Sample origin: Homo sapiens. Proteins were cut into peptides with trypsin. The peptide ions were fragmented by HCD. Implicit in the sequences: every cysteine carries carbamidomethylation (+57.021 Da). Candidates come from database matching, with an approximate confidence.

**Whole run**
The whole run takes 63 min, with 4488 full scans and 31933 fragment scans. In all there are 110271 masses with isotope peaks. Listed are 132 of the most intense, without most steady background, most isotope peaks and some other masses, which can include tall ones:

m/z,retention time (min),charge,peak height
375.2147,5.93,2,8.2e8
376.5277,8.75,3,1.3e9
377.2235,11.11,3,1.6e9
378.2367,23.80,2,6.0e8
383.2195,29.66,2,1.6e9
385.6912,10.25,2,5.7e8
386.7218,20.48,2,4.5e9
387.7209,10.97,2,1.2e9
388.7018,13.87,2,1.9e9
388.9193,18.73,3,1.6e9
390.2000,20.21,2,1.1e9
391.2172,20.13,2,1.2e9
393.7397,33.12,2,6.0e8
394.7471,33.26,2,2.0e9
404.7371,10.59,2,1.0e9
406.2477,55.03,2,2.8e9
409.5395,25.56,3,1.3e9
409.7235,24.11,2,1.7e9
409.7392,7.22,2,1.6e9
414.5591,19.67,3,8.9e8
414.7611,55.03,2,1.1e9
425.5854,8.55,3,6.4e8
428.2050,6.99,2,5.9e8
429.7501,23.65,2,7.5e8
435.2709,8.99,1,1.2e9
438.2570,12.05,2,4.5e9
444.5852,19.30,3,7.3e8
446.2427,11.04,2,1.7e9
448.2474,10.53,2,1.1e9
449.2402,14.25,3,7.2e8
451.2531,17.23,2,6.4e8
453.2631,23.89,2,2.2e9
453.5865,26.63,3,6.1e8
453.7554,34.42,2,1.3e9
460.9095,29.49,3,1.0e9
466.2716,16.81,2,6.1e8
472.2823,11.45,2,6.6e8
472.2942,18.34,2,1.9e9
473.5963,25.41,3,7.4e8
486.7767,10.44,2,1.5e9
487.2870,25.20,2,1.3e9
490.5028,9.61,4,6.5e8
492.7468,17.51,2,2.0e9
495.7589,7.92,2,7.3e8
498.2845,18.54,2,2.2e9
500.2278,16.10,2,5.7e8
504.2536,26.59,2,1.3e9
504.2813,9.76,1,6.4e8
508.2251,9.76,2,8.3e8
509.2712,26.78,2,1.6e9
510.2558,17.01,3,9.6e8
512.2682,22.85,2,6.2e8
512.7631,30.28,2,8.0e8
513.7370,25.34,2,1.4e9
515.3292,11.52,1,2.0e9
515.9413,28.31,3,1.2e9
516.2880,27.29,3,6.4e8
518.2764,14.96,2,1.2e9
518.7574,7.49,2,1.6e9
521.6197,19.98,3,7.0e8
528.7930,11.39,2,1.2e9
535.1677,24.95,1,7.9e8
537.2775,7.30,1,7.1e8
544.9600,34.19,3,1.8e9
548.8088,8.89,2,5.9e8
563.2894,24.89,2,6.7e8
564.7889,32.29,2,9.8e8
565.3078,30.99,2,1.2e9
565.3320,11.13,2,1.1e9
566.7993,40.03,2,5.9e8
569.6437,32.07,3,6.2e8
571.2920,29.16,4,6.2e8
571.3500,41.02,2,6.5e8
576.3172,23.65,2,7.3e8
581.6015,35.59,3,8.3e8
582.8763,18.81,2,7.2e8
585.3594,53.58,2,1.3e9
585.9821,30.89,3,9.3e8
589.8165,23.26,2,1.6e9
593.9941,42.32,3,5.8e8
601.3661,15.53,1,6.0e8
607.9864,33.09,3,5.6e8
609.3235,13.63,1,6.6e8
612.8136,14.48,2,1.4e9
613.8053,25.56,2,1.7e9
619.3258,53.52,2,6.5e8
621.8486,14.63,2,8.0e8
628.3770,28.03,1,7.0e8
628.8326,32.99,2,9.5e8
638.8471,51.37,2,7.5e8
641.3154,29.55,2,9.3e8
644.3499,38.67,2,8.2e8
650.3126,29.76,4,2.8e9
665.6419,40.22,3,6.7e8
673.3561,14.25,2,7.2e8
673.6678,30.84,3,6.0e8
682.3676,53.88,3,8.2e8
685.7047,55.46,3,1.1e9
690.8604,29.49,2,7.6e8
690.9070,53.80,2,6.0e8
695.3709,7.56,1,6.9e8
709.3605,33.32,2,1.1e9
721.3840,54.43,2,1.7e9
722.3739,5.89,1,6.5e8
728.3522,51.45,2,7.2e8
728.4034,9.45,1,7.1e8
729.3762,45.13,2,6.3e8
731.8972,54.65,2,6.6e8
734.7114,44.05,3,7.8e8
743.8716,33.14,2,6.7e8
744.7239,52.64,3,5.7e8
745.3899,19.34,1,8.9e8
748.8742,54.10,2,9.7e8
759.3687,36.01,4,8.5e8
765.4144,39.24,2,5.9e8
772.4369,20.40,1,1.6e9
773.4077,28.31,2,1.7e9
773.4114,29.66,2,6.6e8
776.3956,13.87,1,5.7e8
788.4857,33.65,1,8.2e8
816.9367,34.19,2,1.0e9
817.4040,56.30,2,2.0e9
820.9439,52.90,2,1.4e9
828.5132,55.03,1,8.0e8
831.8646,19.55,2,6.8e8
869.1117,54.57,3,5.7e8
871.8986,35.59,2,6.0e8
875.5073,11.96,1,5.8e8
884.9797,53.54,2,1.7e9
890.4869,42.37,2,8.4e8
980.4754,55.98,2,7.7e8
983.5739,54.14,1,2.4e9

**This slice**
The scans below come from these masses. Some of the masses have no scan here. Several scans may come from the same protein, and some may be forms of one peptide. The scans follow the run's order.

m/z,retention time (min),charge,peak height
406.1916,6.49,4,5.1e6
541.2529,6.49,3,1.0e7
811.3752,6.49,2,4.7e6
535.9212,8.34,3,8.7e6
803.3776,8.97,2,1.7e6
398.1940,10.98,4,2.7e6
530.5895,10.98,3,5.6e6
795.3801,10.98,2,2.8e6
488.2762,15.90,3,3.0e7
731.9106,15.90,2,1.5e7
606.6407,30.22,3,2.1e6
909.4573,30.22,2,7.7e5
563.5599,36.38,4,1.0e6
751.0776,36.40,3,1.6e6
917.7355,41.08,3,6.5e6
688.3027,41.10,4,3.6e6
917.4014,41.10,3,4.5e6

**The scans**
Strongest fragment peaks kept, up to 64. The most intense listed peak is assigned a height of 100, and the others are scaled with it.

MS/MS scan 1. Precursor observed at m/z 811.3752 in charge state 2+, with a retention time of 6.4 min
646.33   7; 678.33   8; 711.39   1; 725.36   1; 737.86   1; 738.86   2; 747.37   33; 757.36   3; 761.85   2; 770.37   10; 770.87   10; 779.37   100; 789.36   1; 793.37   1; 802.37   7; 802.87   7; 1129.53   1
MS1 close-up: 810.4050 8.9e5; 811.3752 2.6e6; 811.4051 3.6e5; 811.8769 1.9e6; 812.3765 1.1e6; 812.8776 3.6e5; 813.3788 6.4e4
Ion assignments: 711.39: b7 | 678.33: b12(2+) | 1129.53: y10-CH4SO | 779.37: precursor-CH4SO(2+) | 802.37: precursor-H2O(2+) | 802.87: precursor-NH3(2+)
Proposed peptide: GRNTPGKPM[+15.9949]REDTM[+15.9949] [0.60]; else something unlisted [0.40]

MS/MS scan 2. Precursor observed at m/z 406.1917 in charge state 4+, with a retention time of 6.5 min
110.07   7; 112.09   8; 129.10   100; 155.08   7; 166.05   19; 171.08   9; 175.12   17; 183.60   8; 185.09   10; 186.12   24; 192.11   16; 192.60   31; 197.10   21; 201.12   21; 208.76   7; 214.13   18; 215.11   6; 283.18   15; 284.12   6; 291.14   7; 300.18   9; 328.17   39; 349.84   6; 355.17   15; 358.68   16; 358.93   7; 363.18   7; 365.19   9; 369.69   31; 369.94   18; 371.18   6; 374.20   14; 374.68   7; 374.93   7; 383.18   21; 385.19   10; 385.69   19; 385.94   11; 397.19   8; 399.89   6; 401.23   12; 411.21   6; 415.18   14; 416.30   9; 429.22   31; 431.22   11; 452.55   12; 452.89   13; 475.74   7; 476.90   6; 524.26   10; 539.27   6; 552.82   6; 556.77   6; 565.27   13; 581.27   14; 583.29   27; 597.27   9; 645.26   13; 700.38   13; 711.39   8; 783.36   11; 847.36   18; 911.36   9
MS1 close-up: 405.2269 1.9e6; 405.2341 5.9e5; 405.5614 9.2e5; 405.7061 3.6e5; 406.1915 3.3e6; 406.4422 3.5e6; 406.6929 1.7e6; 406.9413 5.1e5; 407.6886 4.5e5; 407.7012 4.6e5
Ion assignments: 166.05: y1 +M[+15.9949] | 911.36: y7 | 597.27: y10(2+) +PGK | 214.13: b2 +GR | 328.17: b3 +N | 429.22: b4 +T | 215.11: b4(2+) | 583.29: b6 +PG | 711.39: b7 +K | 452.55: b12(3+) | 847.36: y7-CH4SO | 565.27: y10-CH4SO(2+) | 197.10: b2-NH3 | 411.21: b4-H2O | 300.18: a3 | 401.23: a4 | 283.18: int PGK | 645.26: int PM[+15.9949]RED | 112.09: R-NH3 immonium | 452.89: b12(3+) 13C
Proposed peptide: GRNTPGKPM[+15.9949]REDTM[+15.9949] [0.99]

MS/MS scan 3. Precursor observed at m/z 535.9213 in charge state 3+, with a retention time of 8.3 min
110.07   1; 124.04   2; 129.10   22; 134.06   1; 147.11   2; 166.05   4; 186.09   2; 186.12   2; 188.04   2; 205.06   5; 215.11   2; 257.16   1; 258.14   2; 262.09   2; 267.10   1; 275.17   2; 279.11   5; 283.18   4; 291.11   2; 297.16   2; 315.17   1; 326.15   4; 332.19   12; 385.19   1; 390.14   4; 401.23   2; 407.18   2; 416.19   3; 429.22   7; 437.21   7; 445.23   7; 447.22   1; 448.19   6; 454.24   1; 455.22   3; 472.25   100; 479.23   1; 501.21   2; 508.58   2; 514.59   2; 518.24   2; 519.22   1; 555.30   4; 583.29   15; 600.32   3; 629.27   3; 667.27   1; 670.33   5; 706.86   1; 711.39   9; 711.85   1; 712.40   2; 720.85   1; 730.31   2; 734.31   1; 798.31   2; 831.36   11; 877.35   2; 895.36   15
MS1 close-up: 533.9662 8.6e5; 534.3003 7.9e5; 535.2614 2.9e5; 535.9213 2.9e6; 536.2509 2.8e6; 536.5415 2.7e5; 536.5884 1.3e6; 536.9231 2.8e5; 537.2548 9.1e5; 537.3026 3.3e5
Compared with scan 2, this peptide measures about 16.00 Da lighter. Recurring here: that scan's b4, b4(2+), b6, b7 and y1. Shifted by that mass: scan 2's y7 to 895.36.
Ion assignments: 166.05: y1 +M[+15.9949] | 267.10: y2 +T | 667.27: y5 +RED | 798.31: y6 +M | 895.36: y7 +P | 448.19: y7(2+) | 429.22: b4 | 215.11: b4(2+) | 583.29: b6 +PG | 711.39: b7 +K | 670.33: b12(2+) | 720.85: b13(2+) +T | 734.31: y6-CH4SO | 831.36: y7-CH4SO | 877.35: y7-H2O | 416.19: y7-CH4SO(2+) | 711.85: b13-H2O(2+) | 401.23: a4 | 555.30: a6 | 514.59: precursor-CH4SO(3+) | 283.18: int PGK | 629.27: int PMRED | 730.31: int PMREDT
Proposed peptide: GRNTPGKPMREDTM[+15.9949] [0.99]

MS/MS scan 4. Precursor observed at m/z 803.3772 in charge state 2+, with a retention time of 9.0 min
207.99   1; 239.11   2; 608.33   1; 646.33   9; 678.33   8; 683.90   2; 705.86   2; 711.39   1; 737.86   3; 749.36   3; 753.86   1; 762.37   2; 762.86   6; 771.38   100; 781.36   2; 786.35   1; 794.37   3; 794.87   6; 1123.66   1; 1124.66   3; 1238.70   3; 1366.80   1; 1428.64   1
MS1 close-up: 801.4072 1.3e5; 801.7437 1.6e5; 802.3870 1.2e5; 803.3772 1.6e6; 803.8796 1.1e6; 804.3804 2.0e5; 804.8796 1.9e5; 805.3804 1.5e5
Ion assignments: 711.39: b7 | 678.33: b12(2+) | 771.38: precursor-CH4SO(2+) | 794.37: precursor-H2O(2+) | 794.87: precursor-NH3(2+)
Proposed peptide: GRNTPGKPM[+15.9949]REDTM [0.60]; else something unlisted [0.40]

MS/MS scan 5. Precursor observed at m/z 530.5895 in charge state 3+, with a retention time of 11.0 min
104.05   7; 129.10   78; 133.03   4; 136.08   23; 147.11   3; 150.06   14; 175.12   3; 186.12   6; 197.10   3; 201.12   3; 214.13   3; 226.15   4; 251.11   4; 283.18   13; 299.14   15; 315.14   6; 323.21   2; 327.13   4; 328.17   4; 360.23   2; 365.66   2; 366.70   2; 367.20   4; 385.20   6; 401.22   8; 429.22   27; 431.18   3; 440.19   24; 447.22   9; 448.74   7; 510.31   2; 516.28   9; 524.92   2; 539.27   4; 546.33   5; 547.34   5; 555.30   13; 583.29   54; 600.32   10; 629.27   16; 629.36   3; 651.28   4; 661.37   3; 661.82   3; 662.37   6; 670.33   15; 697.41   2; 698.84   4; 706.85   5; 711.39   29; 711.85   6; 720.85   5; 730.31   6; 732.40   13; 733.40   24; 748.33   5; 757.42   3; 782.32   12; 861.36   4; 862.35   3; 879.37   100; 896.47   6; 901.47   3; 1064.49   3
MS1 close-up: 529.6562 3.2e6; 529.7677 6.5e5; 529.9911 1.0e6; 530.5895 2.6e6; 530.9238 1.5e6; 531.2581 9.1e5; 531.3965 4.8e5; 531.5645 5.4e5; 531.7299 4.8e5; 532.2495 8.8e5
Compared with scan 3, this peptide measures about 16.00 Da lighter. Recurring here: scan 3's b4, b6, b7, b12(2+) and b13(2+). Moved by the same mass: that scan's y1 to 150.06, y2 to 251.11, y5 to 651.28, y6 to 782.32, y7 to 879.37.
Ion assignments: 150.06: y1 +M | 251.11: y2 +T | 651.28: y5 +RED | 782.32: y6 +M | 879.37: y7 +P | 440.19: y7(2+) | 1064.49: y9 +GK | 214.13: b2 +GR | 328.17: b3 +N | 429.22: b4 +T | 583.29: b6 +PG | 711.39: b7 +K | 670.33: b12(2+) | 720.85: b13(2+) +T | 861.36: y7-H2O | 862.35: y7-NH3 | 431.18: y7-H2O(2+) | 197.10: b2-NH3 | 661.82: b12-NH3(2+) | 711.85: b13-H2O(2+) | 401.22: a4 | 555.30: a6 | 524.92: precursor-NH3(3+) | 186.12: int GK | 226.15: int KP | 283.18: int PGK | 629.27: int PMRED | 104.05: M immonium
Proposed peptide: GRNTPGKPMREDTM [0.99]
Looks chimeric with: YYADSVKGR (2+), giving 175.12: y1 | 327.13: b2 | 360.23: y3 | 546.33: y5 | 661.37: y6 | 732.40: y7

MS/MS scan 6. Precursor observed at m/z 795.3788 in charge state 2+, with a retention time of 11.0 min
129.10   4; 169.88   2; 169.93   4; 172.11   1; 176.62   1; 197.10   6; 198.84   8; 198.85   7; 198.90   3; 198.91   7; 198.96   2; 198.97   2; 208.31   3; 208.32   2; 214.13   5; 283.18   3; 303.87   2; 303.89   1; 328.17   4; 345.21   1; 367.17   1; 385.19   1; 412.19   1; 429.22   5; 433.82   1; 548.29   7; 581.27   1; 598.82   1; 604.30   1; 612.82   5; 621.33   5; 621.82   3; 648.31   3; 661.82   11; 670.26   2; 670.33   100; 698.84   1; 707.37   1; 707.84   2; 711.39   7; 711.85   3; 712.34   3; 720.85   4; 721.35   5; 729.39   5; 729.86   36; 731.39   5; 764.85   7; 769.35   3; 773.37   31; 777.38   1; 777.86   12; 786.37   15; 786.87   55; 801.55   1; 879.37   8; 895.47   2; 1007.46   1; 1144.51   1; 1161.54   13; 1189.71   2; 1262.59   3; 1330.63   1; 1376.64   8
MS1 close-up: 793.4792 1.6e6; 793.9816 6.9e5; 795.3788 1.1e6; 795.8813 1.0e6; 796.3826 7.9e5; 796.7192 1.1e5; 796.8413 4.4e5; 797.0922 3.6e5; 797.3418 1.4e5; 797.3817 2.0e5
The same neutral mass as scan 5, in a different charge state and at about the same time. Recurring here: that scan's b2, b3, b4, b7, b12(2+), b13(2+) and y7.
Ion assignments: 879.37: y7 | 1007.46: y8 +K | 1161.54: y10 +PG | 581.27: y10(2+) | 1262.59: y11 +T | 1376.64: y12 +N | 214.13: b2 +GR | 328.17: b3 +N | 429.22: b4 +T | 711.39: b7 +PGK | 548.29: b10(2+) +PMR | 612.82: b11(2+) +E | 670.33: b12(2+) +D | 720.85: b13(2+) +T | 1144.51: y10-NH3 | 197.10: b2-NH3 | 412.19: b4-NH3 | 604.30: b11-NH3(2+) | 661.82: b12-NH3(2+) | 711.85: b13-H2O(2+) | 712.34: b13-NH3(2+) | 786.37: precursor-H2O(2+) | 786.87: precursor-NH3(2+) | 283.18: int PGK | 721.35: b13(2+) 13C
Proposed peptide: GRNTPGKPMREDTM [0.99]

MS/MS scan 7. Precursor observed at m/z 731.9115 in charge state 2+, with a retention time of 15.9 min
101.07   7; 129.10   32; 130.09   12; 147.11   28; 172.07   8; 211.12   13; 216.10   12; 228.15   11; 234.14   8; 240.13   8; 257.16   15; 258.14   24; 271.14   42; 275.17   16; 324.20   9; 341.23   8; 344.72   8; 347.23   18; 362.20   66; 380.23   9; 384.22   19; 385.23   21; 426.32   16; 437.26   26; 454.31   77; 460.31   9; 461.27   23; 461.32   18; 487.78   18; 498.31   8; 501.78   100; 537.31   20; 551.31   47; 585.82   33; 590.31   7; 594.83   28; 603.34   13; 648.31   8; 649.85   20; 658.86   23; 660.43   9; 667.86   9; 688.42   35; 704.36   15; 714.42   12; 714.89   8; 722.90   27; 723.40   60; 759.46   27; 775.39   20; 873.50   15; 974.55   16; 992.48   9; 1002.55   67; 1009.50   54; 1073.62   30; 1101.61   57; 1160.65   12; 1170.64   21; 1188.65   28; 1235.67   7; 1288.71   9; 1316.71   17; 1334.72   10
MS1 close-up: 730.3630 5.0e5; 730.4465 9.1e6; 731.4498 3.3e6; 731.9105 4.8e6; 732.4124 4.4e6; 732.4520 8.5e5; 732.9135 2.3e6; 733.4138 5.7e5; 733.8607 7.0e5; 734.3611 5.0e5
Ion assignments: 147.11: y1 +K | 275.17: y2 +Q | 362.20: y3 +S | 461.27: y4 +V | 590.31: y5 +E | 704.36: y6 +N | 775.39: y7 +A | 1009.50: y9 +PH | 1235.67: y11 +LL | 228.15: b2 +AR | 341.23: b3 +L | 454.31: b4 +L | 688.42: b6 +PH | 344.72: b6(2+) | 759.46: b7 +A | 380.23: b7(2+) | 873.50: b8 +N | 437.26: b8(2+) | 1002.55: b9 +E | 501.78: b9(2+) | 1101.61: b10 +V | 551.31: b10(2+) | 1188.65: b11 +S | 594.83: b11(2+) | 1316.71: b12 +Q | 658.86: b12(2+) | 129.10: y1-H2O | 130.09: y1-NH3 | 257.16: y2-H2O | 258.14: y2-NH3 | 992.48: y9-NH3 | 211.12: b2-NH3 | 324.20: b3-NH3 | 1170.64: b11-H2O | 585.82: b11-H2O(2+) | 649.85: b12-H2O(2+) | 426.32: a4 | 660.43: a6 | 974.55: a9 | 1073.62: a10 | 1160.65: a11 | 1288.71: a12 | 722.90: precursor-H2O(2+) | 723.40: precursor-NH3(2+) | 216.10: int SQ | 648.31: int PHANEV | 101.07: Q immonium
Proposed peptide: ARLLPHANEVSQK [0.99]

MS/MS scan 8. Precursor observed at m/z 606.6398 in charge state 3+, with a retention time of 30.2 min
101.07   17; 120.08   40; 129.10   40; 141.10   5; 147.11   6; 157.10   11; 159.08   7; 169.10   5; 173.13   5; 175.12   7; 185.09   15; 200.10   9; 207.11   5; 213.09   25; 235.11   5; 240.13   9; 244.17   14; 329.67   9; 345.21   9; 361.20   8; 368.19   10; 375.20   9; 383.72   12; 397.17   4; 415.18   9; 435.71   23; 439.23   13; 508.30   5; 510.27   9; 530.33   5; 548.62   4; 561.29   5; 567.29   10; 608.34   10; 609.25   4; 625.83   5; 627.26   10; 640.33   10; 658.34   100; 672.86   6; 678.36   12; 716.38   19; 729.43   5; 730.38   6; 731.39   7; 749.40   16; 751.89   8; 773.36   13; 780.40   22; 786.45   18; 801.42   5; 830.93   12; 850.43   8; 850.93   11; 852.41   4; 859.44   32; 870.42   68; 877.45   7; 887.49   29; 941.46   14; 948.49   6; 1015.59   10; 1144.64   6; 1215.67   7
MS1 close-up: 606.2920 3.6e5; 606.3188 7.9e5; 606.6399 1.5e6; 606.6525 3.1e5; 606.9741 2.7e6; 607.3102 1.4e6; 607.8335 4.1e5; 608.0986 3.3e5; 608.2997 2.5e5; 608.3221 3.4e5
Ion assignments: 147.11: y1 +K | 244.17: y2 +P | 345.21: y3 +T | 561.29: y5 +SE | 658.34: y6 +P | 329.67: y6(2+) | 773.36: y7 +D | 870.42: y8 +P | 435.71: y8(2+) | 941.46: y9 +A | 235.11: b2 +FS | 510.27: b4 +KF | 678.36: b6 +PA | 749.40: b7 +A | 375.20: b7(2+) | 877.45: b8 +Q | 439.23: b8(2+) | 948.49: b9 +A | 129.10: y1-H2O | 640.33: y6-H2O | 852.41: y8-H2O | 731.39: b7-H2O | 859.44: b8-H2O | 207.11: a2 | 141.10: int PA-CO | 157.10: int PS-CO | 169.10: int PA | 185.09: int PS | 200.10: int AQ | 213.09: int PD | 240.13: int PAA | 368.19: int PAAQ | 397.17: int PDPS | 415.18: int PSET | 627.26: int PDPSET | 101.07: Q immonium | 120.08: F immonium
Proposed peptide: FSKFPAAQAPDPSETPK [0.99]

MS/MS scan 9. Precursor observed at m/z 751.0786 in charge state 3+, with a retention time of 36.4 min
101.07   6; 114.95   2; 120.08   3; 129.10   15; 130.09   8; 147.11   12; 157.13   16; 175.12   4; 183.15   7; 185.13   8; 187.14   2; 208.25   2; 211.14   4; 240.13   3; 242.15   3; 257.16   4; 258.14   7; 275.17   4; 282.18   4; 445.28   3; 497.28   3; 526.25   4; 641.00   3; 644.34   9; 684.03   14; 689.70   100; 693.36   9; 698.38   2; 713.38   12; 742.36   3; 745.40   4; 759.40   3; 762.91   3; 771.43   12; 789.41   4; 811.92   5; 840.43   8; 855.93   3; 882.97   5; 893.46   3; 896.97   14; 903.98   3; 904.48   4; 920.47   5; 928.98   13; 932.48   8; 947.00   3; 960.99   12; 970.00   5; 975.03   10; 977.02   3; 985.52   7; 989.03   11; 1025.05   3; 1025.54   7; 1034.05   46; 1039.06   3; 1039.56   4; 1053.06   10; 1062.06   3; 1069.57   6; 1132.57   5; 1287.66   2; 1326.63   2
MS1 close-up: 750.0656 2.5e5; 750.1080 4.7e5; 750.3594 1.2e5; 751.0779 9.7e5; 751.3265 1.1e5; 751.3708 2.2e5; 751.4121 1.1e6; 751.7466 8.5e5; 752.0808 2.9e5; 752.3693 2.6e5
Ion assignments: 147.11: y1 +K | 275.17: y2 +Q | 445.28: y4 +GL | 789.41: y7 +NTE | 771.43: y14(2+) | 893.46: y16(2+) +ED | 928.98: y17(2+) +A | 985.52: y18(2+) +L | 1034.05: y19(2+) +P | 689.70: y19(3+) | 1069.57: y20(2+) +A | 185.13: b2 +LA | 282.18: b3 +P | 903.98: b17(2+) | 932.48: b18(2+) +G | 989.03: b19(2+) +L | 1053.06: b20(2+) +Q | 129.10: y1-H2O | 130.09: y1-NH3 | 257.16: y2-H2O | 258.14: y2-NH3 | 713.38: y13-NH3(2+) | 762.91: y14-NH3(2+) | 920.47: y17-NH3(2+) | 977.02: y18-NH3(2+) | 1025.05: y19-H2O(2+) | 1025.54: y19-NH3(2+) | 157.13: a2 | 745.40: precursor-NH3(3+) | 183.15: int PL-CO | 211.14: int PL | 242.15: int LQ | 526.25: int PLAED | 101.07: Q immonium | 904.48: b17(2+) 13C
Proposed peptide: LAPLAEDVRGNLRGNTEGLQK [0.99]

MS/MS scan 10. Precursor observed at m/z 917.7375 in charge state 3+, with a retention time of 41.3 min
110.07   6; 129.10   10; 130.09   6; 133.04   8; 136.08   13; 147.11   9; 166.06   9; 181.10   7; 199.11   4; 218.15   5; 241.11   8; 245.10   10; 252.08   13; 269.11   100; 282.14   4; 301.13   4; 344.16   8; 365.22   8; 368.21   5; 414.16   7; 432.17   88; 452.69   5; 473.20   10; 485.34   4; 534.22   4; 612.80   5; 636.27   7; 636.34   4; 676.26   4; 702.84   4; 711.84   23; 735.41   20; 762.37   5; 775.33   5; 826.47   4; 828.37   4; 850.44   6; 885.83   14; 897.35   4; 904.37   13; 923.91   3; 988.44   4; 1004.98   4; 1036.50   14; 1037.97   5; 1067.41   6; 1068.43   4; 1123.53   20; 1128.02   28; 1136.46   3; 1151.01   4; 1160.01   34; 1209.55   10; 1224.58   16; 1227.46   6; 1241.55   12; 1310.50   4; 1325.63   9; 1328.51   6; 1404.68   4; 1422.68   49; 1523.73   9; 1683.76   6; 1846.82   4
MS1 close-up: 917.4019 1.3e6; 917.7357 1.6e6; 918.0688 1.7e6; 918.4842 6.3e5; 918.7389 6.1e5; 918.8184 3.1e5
Ion assignments: 147.11: y1 +K | 218.15: y2 +A | 365.22: y3 +F | 636.34: y5 +RD | 735.41: y6 +V | 368.21: y6(2+) | 850.44: y7 +D | 1036.50: y9 +GE | 1123.53: y10 +S | 1224.58: y11 +T | 612.80: y11(2+) | 1325.63: y12 +T | 1422.68: y13 +P | 711.84: y13(2+) | 1523.73: y14 +T | 762.37: y14(2+) | 1683.76: y15 +C | 1846.82: y16 +Y | 923.91: y16(2+) | 988.44: y17(2+) +E | 1037.97: y18(2+) +V | 1160.01: y20(2+) +PM[+15.9949] | 1241.55: y21(2+) +Y | 269.11: b2 +MH | 432.17: b3 +Y | 676.26: b5 +PM[+15.9949] | 775.33: b6 +V | 904.37: b7 +E | 452.69: b7(2+) | 534.22: b8(2+) +Y | 1227.46: b9 +C | 1328.51: b10 +T | 129.10: y1-H2O | 130.09: y1-NH3 | 1404.68: y13-H2O | 702.84: y13-H2O(2+) | 1128.02: y20-CH4SO(2+) | 1151.01: y20-H2O(2+) | 1209.55: y21-CH4SO(2+) | 414.16: b3-H2O | 1310.50: b10-H2O | 241.11: a2 | 181.10: int TP-H2O | 199.11: int TP | 245.10: int PM[+15.9949] | 301.13: int HY | 344.16: int PM[+15.9949]V | 473.20: int PM[+15.9949]VE | 636.27: int PM[+15.9949]VEY | 110.07: H immonium | 133.04: C(cam) immonium | 136.08: Y immonium
Proposed peptide: MHYPM[+15.9949]VEYCTPTTSGEDVRDFAK via the M+1 peak [0.90]; else MHYP[+15.9949]MVEYCTPTTSGEDVRDFAK via the M+1 peak [0.10]

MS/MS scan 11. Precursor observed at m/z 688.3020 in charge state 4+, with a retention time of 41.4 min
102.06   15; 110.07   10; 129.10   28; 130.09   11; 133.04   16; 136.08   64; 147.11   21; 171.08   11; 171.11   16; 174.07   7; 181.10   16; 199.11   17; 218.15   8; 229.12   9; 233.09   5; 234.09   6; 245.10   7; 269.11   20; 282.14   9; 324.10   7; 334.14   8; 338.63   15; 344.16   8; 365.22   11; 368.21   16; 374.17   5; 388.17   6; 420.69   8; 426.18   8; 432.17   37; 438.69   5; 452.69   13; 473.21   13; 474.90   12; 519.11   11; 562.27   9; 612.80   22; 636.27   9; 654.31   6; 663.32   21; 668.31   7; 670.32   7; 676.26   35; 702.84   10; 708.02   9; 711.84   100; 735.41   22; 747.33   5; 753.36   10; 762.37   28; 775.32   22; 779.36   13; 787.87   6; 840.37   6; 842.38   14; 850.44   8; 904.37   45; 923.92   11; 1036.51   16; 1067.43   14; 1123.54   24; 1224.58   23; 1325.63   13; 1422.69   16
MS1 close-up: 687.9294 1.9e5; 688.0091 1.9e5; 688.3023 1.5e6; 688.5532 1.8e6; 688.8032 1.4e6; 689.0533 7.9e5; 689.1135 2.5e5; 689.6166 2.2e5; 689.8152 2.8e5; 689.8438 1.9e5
Ion assignments: 147.11: y1 +K | 218.15: y2 +A | 365.22: y3 +F | 735.41: y6 +VRD | 368.21: y6(2+) | 850.44: y7 +D | 1036.51: y9 +GE | 1123.54: y10 +S | 562.27: y10(2+) | 1224.58: y11 +T | 612.80: y11(2+) | 1325.63: y12 +T | 663.32: y12(2+) | 1422.69: y13 +P | 711.84: y13(2+) | 474.90: y13(3+) | 762.37: y14(2+) +T | 842.38: y15(2+) +C | 923.92: y16(2+) +Y | 269.11: b2 +MH | 432.17: b3 +Y | 676.26: b5 +PM[+15.9949] | 338.63: b5(2+) | 775.32: b6 +V | 388.17: b6(2+) | 904.37: b7 +E | 452.69: b7(2+) | 1067.43: b8 +Y | 129.10: y1-H2O | 130.09: y1-NH3 | 654.31: y12-H2O(2+) | 702.84: y13-H2O(2+) | 753.36: y14-H2O(2+) | 840.37: b7-CH4SO | 747.33: a6 | 171.11: int TP-CO | 181.10: int TP-H2O | 199.11: int TP | 229.12: int VE | 245.10: int PM[+15.9949] | 324.10: int YC | 334.14: int DFA | 344.16: int PM[+15.9949]V | 473.21: int PM[+15.9949]VE | 636.27: int PM[+15.9949]VEY | 102.06: E immonium | 110.07: H immonium | 133.04: C(cam) immonium | 136.08: Y immonium
Proposed peptide: MHYPM[+15.9949]VEYCTPTTSGEDVRDFAK [0.99]

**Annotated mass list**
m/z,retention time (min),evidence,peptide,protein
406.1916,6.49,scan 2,GRNTPGKPM[+15.9949]REDTM[+15.9949],DMD
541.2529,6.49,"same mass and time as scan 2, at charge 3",GRNTPGKPM[+15.9949]REDTM[+15.9949],DMD
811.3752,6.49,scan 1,GRNTPGKPM[+15.9949]REDTM[+15.9949] (uncertain),"DMD, if the peptide is right"
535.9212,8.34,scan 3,GRNTPGKPMREDTM[+15.9949],DMD
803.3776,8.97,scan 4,GRNTPGKPM[+15.9949]REDTM (uncertain),"DMD, if the peptide is right"
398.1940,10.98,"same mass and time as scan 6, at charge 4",GRNTPGKPMREDTM,DMD
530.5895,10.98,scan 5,GRNTPGKPMREDTM,DMD
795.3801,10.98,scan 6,GRNTPGKPMREDTM,DMD
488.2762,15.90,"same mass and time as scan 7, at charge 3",ARLLPHANEVSQK,APOA4
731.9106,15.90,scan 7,ARLLPHANEVSQK,APOA4
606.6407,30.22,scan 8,FSKFPAAQAPDPSETPK,ABLIM1
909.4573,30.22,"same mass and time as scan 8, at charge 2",FSKFPAAQAPDPSETPK,ABLIM1
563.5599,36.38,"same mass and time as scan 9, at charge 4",LAPLAEDVRGNLRGNTEGLQK,APOA4
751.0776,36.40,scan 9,LAPLAEDVRGNLRGNTEGLQK,APOA4
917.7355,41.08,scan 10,MHYPM[+15.9949]VEYCTPTTSGEDVRDFAK via the M+1 peak (site uncertain),DMD
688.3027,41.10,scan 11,MHYPM[+15.9949]VEYCTPTTSGEDVRDFAK,DMD
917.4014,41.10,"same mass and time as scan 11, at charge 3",MHYPM[+15.9949]VEYCTPTTSGEDVRDFAK,DMD

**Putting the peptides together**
- Scans 2, 3, 5, 6, 10 and 11: 2 peptides of Dystrophin (DMD, P11532). These scans cover residues 3352-3374 and 3672-3685 of its 3685 residues. Scans 1 and 4 may belong here too.
- Scans 7 and 9: 2 peptides of Apolipoprotein A-IV (APOA4, P06727). These scans cover residues 111-123 and 267-287 of its 396 residues.